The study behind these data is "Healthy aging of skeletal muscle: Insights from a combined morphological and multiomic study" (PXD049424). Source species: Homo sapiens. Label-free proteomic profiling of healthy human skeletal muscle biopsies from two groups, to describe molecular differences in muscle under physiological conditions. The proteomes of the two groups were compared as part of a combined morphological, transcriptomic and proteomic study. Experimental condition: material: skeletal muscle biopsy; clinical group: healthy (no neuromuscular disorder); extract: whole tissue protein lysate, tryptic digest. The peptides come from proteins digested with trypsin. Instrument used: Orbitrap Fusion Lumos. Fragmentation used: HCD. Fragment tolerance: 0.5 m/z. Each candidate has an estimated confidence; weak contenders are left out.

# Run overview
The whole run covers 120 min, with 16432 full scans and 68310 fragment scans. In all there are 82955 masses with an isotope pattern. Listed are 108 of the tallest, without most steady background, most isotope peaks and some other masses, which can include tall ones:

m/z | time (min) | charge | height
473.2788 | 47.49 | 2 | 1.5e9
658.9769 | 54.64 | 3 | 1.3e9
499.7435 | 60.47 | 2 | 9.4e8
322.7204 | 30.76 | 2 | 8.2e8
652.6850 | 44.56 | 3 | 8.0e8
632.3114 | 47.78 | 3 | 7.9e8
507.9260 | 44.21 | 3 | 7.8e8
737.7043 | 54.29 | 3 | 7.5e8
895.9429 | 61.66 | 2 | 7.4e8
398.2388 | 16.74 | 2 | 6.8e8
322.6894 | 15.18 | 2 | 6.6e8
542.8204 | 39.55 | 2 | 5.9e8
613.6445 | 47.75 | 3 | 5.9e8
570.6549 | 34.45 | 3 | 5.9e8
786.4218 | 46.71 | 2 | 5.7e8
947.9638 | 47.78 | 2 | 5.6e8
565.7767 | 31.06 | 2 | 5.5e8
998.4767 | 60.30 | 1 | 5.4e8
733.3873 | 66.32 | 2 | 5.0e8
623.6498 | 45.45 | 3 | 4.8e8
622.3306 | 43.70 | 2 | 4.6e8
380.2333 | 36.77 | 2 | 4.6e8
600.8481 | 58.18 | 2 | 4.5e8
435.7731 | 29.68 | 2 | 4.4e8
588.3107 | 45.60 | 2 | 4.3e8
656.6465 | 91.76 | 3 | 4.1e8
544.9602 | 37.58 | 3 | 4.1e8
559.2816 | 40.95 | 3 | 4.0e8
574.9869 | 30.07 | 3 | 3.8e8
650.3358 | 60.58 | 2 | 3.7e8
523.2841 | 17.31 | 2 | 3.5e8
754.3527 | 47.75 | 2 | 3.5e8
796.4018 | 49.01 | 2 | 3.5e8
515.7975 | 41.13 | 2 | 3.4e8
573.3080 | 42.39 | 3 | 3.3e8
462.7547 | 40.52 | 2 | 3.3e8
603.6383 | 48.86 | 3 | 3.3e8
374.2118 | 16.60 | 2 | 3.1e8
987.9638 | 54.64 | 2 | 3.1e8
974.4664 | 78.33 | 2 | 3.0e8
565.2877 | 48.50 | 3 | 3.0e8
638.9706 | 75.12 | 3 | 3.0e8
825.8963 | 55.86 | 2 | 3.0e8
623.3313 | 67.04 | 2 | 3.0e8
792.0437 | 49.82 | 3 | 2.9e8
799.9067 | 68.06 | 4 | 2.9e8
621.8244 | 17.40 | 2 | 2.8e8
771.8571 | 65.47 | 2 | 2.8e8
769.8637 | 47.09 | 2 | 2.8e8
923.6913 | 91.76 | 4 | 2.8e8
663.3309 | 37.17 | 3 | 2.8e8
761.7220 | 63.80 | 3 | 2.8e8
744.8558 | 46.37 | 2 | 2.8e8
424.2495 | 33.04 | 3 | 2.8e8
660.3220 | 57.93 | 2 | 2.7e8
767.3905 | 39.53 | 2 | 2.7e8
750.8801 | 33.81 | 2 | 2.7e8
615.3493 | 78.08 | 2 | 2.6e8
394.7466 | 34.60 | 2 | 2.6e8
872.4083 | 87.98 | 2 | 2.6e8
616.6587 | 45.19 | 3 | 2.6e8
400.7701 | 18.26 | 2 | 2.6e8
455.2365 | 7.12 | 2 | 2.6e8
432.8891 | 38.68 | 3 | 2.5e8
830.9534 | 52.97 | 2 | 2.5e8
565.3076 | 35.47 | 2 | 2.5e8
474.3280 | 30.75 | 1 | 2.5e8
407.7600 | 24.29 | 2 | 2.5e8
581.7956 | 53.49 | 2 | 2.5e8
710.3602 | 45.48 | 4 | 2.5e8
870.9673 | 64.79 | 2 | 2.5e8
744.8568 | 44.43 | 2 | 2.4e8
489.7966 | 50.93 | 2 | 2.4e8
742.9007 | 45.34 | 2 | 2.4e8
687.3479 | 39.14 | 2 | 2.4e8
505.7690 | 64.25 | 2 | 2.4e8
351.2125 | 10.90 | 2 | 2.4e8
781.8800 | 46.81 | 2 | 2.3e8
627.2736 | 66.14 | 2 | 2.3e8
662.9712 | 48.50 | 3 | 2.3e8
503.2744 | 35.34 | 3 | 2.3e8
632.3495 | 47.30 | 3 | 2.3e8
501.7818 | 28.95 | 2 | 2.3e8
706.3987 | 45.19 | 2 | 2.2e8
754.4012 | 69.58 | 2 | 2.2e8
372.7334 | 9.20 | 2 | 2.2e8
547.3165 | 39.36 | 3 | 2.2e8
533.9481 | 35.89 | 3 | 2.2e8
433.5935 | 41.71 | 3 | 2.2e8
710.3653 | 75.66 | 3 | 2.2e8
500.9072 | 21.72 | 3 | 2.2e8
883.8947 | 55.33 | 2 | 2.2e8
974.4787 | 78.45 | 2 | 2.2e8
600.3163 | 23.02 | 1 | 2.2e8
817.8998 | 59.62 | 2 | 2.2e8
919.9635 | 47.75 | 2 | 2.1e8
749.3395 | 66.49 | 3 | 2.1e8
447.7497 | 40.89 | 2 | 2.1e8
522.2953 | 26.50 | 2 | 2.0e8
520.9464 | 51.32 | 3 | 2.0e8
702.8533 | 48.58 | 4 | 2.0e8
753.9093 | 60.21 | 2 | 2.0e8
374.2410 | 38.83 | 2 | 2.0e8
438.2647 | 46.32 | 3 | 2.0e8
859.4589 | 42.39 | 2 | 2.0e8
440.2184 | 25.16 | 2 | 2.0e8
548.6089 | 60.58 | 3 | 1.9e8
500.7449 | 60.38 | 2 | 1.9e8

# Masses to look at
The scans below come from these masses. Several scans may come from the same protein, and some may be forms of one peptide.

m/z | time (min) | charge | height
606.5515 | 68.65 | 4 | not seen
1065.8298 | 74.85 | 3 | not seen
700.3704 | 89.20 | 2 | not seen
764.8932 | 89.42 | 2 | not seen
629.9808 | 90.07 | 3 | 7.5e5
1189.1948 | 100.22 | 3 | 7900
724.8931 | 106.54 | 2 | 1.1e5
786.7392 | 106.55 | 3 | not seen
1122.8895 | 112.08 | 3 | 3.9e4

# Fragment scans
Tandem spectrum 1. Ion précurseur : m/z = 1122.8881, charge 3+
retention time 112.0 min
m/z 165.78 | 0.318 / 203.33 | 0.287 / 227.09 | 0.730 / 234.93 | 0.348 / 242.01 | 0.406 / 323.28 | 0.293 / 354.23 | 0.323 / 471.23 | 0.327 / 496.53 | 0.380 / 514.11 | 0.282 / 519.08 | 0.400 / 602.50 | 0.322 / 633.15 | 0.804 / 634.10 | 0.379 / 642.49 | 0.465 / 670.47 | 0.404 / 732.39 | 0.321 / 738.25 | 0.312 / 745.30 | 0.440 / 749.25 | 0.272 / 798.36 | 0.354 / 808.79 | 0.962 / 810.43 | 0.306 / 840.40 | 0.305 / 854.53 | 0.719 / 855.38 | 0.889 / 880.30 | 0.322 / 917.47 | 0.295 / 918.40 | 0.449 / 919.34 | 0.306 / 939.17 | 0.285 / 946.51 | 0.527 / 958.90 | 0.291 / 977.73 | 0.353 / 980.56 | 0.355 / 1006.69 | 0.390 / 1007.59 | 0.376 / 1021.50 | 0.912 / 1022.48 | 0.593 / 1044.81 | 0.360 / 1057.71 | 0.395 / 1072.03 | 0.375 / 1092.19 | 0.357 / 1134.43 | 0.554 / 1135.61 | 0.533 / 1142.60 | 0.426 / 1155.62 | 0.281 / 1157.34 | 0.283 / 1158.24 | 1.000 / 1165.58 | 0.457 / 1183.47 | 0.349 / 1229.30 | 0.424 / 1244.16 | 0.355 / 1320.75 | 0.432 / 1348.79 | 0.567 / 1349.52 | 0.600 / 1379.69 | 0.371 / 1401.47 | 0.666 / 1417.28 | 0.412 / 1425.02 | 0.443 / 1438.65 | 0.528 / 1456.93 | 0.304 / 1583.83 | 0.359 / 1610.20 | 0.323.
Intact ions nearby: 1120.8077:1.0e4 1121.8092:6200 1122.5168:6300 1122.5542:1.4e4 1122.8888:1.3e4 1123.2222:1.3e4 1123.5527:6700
Sequences that fit:
1) ILVQDDLGLPNGLTFDAFSSQLCWVDAGTNR as its M+1 isotope [0.80]
2) ILVQDDLGLPN[+0.9840]GLTFDAFSSQLCWVDAGTNR [0.05]
Source protein: Nidogen-1 (NID1, P14543)
Peak labels (top candidate): [(633.15, "y6"), (732.39, "y7 +V"), (918.40, "y8 +W"), (1021.50, "y9 +C"), (1134.43, "y10 +L"), (1349.52, "y12 +SQ"), (1583.83, "y14 +FS"), (958.90, "y17^2+ +FDA"), (1456.93, "y27^2+"), (227.09, "b2 +IL"), (854.53, "b8"), (1348.79, "b13"), (1425.02, "b26^2+"), (634.10, "y6 iso1"), (919.34, "y8 iso1"), (1022.48, "y9 iso1")]

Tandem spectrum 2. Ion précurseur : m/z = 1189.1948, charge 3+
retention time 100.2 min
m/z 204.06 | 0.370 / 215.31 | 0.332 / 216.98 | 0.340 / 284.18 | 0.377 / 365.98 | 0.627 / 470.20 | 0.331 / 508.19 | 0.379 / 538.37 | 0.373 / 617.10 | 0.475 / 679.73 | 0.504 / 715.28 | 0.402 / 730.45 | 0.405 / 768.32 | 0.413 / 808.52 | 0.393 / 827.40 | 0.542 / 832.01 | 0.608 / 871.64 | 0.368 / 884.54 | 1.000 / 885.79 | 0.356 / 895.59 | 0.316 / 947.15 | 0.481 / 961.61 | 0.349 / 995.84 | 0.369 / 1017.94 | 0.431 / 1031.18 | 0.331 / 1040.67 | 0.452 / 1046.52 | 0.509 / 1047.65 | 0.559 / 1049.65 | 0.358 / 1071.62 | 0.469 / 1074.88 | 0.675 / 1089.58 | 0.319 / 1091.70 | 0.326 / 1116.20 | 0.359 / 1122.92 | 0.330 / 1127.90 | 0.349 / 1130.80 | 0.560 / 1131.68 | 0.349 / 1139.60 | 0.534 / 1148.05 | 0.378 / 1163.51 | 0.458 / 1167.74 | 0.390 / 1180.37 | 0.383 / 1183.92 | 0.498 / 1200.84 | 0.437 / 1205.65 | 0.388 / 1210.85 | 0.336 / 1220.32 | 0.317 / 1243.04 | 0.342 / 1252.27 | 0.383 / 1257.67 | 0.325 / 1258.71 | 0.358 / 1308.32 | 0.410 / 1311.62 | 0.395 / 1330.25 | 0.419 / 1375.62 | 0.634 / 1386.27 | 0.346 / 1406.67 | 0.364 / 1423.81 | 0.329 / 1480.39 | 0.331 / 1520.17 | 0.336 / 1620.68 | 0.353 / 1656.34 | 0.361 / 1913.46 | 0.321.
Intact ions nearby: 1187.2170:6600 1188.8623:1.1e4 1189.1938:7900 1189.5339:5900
Sequences that fit: none found

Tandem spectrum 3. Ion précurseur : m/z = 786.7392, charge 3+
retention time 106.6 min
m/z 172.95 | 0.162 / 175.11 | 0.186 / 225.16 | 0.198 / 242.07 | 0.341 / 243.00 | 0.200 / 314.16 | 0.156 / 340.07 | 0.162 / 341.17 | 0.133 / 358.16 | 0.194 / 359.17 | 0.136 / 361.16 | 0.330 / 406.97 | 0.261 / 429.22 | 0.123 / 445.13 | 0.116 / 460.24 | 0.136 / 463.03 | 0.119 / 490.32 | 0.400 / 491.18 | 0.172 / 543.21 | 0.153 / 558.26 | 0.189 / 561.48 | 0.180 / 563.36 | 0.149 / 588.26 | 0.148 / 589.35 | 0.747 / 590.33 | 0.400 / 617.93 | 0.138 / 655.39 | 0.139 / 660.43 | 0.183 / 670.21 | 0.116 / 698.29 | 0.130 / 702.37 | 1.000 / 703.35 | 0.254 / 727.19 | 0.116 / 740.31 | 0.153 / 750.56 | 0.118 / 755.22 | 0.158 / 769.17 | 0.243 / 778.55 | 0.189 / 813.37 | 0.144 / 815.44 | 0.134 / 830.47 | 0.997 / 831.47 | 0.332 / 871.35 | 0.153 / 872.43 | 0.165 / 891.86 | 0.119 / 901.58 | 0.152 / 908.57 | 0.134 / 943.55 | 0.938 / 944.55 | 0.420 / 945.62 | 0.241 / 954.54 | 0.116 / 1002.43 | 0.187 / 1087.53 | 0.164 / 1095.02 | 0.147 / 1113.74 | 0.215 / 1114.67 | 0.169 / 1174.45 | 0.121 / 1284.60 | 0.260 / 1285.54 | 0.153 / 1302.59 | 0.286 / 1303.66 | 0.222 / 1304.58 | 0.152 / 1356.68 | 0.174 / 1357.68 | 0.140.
Sequences that fit:
1) ELDLSNNCLGDAGILQLVESVR [0.90]
Source protein: Ribonuclease inhibitor (RNH1, P13489)
Peak labels: [(175.11, "y1 +R"), (361.16, "y3 +SV"), (490.32, "y4 +E"), (589.35, "y5 +V"), (702.37, "y6 +L"), (830.47, "y7 +Q"), (943.55, "y8 +L"), (1113.74, "y10 +GI"), (1356.68, "y13 +GDA"), (358.16, "b3 +ELD"), (558.26, "b5 +LS"), (1002.43, "b9"), (1174.45, "b11 +GD"), (1302.59, "b13 +AG"), (225.16, "b2-H2O"), (340.07, "b3-H2O"), (871.35, "b8-H2O"), (1284.60, "b13-H2O"), (491.18, "y4 iso1"), (703.35, "y6 iso1"), (831.47, "y7 iso1"), (1114.67, "y10 iso1"), (1285.54, "b13-H2O iso1"), (1303.66, "b13 iso1"), (1357.68, "y13 iso1")]

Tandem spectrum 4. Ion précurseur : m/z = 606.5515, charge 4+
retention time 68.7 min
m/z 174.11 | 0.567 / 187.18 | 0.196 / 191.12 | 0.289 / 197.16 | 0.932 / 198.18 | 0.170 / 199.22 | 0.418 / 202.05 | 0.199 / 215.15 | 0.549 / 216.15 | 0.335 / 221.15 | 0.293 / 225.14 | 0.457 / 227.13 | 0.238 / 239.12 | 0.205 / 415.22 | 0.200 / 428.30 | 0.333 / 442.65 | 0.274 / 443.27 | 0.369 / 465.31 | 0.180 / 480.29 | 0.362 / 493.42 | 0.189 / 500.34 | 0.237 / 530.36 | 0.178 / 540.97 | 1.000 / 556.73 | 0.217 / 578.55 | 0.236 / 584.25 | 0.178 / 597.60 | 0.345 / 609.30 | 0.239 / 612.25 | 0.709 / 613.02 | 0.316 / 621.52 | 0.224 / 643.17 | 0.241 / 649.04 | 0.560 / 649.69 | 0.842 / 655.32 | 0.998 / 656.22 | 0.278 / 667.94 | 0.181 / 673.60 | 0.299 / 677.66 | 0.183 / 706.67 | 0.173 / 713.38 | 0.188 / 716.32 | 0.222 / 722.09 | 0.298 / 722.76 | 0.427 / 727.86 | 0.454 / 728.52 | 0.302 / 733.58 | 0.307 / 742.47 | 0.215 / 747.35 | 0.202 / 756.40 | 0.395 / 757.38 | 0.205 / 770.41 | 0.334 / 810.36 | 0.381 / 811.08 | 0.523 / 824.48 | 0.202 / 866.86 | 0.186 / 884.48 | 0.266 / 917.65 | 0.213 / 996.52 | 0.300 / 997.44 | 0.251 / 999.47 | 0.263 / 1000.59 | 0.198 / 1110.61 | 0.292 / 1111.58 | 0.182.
Sequences that fit:
1) ELW[+31.9898]ETLHQLEIDKFEFGEK [0.85]
Source protein: Troponin T, fast skeletal muscle (TNNT3, P45378)
Peak labels: [(480.29, "y4"), (609.30, "y5 +E"), (756.40, "y6 +F"), (884.48, "y7 +K"), (999.47, "y8 +D"), (500.34, "y8^2+"), (621.52, "y10^2+ +EI"), (810.36, "y13^2+ +HQL"), (540.97, "y13^3+"), (866.86, "y14^2+ +L"), (578.55, "y14^3+"), (917.65, "y15^2+ +T"), (612.25, "y15^3+"), (655.32, "y16^3+ +E"), (727.86, "y17^3+ +W[+31.9898]"), (770.41, "b12^2+"), (225.14, "b2-H2O"), (215.15, "a2"), (556.73, "y9^2+ or b13^3+"), (757.38, "y6 iso1"), (1000.59, "y8 iso1")]

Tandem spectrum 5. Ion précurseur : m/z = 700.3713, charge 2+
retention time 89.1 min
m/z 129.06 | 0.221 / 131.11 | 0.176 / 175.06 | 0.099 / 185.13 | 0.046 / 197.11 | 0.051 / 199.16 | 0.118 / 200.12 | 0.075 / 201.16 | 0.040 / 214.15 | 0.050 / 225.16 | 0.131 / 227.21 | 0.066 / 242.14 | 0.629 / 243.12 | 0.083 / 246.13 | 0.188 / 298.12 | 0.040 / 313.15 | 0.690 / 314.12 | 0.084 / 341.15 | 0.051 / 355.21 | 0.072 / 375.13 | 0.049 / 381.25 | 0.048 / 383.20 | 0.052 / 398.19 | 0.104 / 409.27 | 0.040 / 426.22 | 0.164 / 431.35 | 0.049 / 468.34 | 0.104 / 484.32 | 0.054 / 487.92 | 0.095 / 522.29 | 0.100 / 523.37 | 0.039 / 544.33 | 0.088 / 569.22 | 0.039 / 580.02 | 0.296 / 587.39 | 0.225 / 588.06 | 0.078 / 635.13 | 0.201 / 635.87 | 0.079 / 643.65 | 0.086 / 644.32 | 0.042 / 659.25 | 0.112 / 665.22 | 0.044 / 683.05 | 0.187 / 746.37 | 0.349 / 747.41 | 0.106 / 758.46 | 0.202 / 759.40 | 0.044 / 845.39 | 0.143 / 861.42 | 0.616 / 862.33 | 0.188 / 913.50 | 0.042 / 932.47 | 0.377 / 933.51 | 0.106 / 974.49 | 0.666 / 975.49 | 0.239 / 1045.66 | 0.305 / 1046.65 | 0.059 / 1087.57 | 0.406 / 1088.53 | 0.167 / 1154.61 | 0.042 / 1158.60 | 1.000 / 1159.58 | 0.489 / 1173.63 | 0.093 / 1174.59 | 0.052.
Sequences that fit:
1) LQALIDSHFEAR [0.99]
Source protein: Troponin T, fast skeletal muscle (TNNT3, P45378)
Peak labels: [(175.06, "y1 +R"), (246.13, "y2 +A"), (375.13, "y3 +E"), (659.25, "y5 +HF"), (746.37, "y6 +S"), (861.42, "y7 +D"), (974.49, "y8 +I"), (487.92, "y8^2+"), (1087.57, "y9 +L"), (544.33, "y9^2+"), (1158.60, "y10 +A"), (580.02, "y10^2+"), (242.14, "b2 +LQ"), (313.15, "b3 +A"), (426.22, "b4 +L"), (1154.61, "b10"), (225.16, "b2-NH3"), (409.27, "b4-NH3"), (214.15, "a2"), (398.19, "a4"), (522.29, "y4 or b5-NH3"), (747.41, "y6 iso1"), (862.33, "y7 iso1"), (975.49, "y8 iso1"), (1088.53, "y9 iso1"), (1159.58, "y10 iso1")]

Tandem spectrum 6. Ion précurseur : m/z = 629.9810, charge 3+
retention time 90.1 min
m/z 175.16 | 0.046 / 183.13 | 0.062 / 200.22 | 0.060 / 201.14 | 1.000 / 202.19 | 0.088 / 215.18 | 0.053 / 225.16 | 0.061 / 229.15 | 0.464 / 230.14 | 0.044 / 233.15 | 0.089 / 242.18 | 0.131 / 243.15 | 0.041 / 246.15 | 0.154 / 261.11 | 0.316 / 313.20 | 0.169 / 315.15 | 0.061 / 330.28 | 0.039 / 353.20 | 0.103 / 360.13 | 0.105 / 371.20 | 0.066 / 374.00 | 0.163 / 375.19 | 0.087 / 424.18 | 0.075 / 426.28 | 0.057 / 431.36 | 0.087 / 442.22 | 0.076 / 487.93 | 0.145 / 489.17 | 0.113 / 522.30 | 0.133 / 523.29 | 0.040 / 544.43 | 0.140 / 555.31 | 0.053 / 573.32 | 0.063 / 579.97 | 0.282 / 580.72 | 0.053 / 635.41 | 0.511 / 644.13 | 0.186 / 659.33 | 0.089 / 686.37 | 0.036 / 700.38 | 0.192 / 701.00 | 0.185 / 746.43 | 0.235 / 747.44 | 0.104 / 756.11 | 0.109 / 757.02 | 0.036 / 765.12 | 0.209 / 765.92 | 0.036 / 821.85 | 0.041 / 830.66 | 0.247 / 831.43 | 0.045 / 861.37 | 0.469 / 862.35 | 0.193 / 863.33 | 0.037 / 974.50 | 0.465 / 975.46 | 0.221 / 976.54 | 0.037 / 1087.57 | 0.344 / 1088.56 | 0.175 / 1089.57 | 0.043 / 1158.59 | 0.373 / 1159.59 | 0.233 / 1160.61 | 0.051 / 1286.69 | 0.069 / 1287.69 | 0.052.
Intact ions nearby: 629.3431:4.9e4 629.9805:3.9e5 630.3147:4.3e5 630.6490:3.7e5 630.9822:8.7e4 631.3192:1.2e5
Relative to scan 5, the neutral mass is about 488.19 Da heavier. Shared peaks include that scan's y6, y7, y8, y8^2+, y9, y9^2+, y10 and y10^2+.
Sequences that fit:
1) DLMELQALIDSHFEAR [0.99]
Source protein: Troponin T, fast skeletal muscle (TNNT3, P45378)
Peak labels: [(175.16, "y1 +R"), (246.15, "y2 +A"), (375.19, "y3 +E"), (522.30, "y4 +F"), (659.33, "y5 +H"), (330.28, "y5^2+"), (746.43, "y6 +S"), (374.00, "y6^2+"), (861.37, "y7 +D"), (431.36, "y7^2+"), (974.50, "y8 +I"), (487.93, "y8^2+"), (1087.57, "y9 +L"), (544.43, "y9^2+"), (1158.59, "y10 +A"), (579.97, "y10^2+"), (1286.69, "y11 +Q"), (644.13, "y11^2+"), (700.38, "y12^2+ +L"), (765.12, "y13^2+ +E"), (830.66, "y14^2+ +M"), (229.15, "b2 +DL"), (360.13, "b3 +M"), (756.11, "y13-H2O^2+"), (201.14, "a2"), (523.29, "y4 iso1"), (747.44, "y6 iso1"), (862.35, "y7 iso1"), (975.46, "y8 iso1"), (1088.56, "y9 iso1"), (1159.59, "y10 iso1"), (1287.69, "y11 iso1")]

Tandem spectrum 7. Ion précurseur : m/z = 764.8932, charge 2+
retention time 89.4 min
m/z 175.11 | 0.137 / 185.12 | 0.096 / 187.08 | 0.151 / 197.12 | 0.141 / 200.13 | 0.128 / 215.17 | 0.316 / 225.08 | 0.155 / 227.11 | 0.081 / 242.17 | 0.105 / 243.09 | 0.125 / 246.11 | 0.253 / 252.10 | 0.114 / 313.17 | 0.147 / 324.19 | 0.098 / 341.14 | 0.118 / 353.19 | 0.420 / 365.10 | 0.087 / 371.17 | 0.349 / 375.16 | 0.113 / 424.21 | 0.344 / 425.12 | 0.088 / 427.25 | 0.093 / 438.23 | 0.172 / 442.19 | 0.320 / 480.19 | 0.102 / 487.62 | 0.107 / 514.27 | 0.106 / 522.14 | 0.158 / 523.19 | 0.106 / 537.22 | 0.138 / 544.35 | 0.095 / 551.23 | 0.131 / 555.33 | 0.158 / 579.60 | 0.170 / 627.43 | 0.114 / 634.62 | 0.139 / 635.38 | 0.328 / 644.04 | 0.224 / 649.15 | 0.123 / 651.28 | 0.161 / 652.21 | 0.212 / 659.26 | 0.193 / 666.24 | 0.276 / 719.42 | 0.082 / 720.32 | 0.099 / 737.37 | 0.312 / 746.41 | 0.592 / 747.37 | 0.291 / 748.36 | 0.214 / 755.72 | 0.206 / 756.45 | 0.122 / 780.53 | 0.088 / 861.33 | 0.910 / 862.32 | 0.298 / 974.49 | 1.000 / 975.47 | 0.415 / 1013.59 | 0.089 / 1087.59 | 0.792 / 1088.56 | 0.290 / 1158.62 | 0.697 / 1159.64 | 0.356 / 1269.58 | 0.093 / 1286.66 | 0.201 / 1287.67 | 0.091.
Relative to scan 5, the neutral mass is about 129.04 Da heavier. The peaks in common include that scan's y3, y5, y6, y7, y8, y9, y9^2+ and y10. Shifted by that mass: that scan's b2 to 371.17 (b3 here), b3 to 442.19 (b4 here), b4 to 555.33 (b5 here).
Sequences that fit:
1) ELQALIDSHFEAR [0.99]
Source protein: Troponin T, fast skeletal muscle (TNNT3, P45378)
Peak labels: [(175.11, "y1 +R"), (246.11, "y2 +A"), (375.16, "y3 +E"), (522.14, "y4 +F"), (659.26, "y5 +H"), (746.41, "y6 +S"), (861.33, "y7 +D"), (974.49, "y8 +I"), (1087.59, "y9 +L"), (544.35, "y9^2+"), (1158.62, "y10 +A"), (1286.66, "y11 +Q"), (644.04, "y11^2+"), (243.09, "b2 +EL"), (371.17, "b3 +Q"), (442.19, "b4 +A"), (555.33, "b5 +L"), (1269.58, "y11-NH3"), (225.08, "b2-H2O"), (353.19, "b3-H2O"), (424.21, "b4-H2O"), (537.22, "b5-H2O"), (651.28, "b6-NH3"), (215.17, "a2"), (747.37, "y6 iso1"), (862.32, "y7 iso1"), (975.47, "y8 iso1"), (1088.56, "y9 iso1"), (1159.64, "y10 iso1"), (1287.67, "y11 iso1")]

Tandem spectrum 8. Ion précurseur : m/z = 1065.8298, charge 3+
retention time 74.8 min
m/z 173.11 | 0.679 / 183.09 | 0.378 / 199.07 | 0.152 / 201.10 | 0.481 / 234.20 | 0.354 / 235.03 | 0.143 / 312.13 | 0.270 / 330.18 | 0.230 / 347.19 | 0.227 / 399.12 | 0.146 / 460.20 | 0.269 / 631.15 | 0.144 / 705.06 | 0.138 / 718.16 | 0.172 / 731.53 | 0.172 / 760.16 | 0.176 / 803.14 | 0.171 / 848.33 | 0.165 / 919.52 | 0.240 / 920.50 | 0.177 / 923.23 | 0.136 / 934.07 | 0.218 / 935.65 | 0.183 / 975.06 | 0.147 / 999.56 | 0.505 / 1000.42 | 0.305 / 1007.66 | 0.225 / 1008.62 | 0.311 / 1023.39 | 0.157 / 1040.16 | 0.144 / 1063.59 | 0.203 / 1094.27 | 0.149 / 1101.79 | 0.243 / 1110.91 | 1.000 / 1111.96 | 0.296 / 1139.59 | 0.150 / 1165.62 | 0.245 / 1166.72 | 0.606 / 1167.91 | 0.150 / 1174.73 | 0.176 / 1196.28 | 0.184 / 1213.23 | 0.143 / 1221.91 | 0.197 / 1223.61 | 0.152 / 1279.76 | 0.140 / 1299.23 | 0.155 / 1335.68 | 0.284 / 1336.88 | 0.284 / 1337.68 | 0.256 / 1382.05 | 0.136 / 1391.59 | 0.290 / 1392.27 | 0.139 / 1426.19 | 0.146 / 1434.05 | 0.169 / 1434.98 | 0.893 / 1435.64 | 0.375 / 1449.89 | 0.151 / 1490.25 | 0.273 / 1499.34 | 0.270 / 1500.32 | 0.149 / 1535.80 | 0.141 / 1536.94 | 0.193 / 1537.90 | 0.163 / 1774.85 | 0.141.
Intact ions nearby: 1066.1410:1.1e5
Sequences that fit: unassigned

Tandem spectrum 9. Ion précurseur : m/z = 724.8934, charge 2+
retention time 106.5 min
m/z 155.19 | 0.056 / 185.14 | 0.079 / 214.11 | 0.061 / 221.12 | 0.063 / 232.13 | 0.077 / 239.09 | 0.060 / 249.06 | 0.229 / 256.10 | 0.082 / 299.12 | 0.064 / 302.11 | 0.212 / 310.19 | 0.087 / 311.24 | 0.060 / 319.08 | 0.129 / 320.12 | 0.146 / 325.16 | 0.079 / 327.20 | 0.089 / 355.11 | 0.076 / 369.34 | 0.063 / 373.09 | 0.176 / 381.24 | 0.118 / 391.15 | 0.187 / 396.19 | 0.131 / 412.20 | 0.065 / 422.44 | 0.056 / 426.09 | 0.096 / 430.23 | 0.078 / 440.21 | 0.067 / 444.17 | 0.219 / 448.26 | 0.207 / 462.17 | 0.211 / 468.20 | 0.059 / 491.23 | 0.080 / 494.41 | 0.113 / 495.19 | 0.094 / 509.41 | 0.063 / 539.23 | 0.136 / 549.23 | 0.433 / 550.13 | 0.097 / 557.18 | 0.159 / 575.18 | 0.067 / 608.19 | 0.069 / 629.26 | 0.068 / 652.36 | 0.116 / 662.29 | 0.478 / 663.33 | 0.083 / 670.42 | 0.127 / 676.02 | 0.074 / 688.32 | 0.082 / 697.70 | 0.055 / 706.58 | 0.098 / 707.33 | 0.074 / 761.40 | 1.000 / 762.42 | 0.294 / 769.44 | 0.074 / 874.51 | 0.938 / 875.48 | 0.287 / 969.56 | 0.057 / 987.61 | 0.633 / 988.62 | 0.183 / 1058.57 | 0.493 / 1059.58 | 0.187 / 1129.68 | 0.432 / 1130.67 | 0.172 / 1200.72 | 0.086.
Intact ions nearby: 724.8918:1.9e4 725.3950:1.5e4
Sequences that fit:
1) C[+31.9898]LAAALIVLTESGR [0.40]
Source protein: a variant or close relative of Pyruvate kinase PKM (PKM, P14618), if the peptide is right
Peak labels: [(232.13, "y2 +GR"), (319.08, "y3 +S"), (448.26, "y4 +E"), (549.23, "y5 +T"), (662.29, "y6 +L"), (761.40, "y7 +V"), (381.24, "y7^2+"), (874.51, "y8 +I"), (987.61, "y9 +L"), (494.41, "y9^2+"), (1058.57, "y10 +A"), (1129.68, "y11 +A"), (1200.72, "y12 +A"), (249.06, "b2 +C[+31.9898]L"), (320.12, "b3 +A"), (391.15, "b4 +A"), (462.17, "b5 +A"), (575.18, "b6 +L"), (688.32, "b7 +I"), (214.11, "y2-H2O"), (430.23, "y4-H2O"), (969.56, "y9-H2O"), (373.09, "b4-H2O"), (444.17, "b5-H2O"), (557.18, "b6-H2O"), (670.42, "b7-H2O"), (769.44, "b8-H2O"), (221.12, "a2"), (302.11, "b3-H2O or y3-NH3"), (550.13, "y5 iso1"), (663.33, "y6 iso1"), (762.42, "y7 iso1"), (875.48, "y8 iso1"), (988.62, "y9 iso1"), (1059.58, "y10 iso1")]

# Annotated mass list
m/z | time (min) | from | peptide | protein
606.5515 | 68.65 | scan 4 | ELW[+31.9898]ETLHQLEIDKFEFGEK | TNNT3
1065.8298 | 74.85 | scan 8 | unknown | -
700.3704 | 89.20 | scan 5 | LQALIDSHFEAR | TNNT3
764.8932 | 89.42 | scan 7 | ELQALIDSHFEAR | TNNT3
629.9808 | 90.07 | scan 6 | DLMELQALIDSHFEAR | TNNT3
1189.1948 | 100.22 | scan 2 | unknown | -
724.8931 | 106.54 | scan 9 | C[+31.9898]LAAALIVLTESGR (only a guess) | a variant or close relative of PKM, if the peptide is right
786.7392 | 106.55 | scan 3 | ELDLSNNCLGDAGILQLVESVR | RNH1
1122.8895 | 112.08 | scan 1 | ILVQDDLGLPNGLTFDAFSSQLCWVDAGTNR as its M+1 isotope (uncertain) | NID1

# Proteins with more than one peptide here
- Scans 4, 5, 6 and 7: 4 peptides of Troponin T, fast skeletal muscle (TNNT3, P45378). These scans cover residues 78-93 and 213-231 of its 269 residues.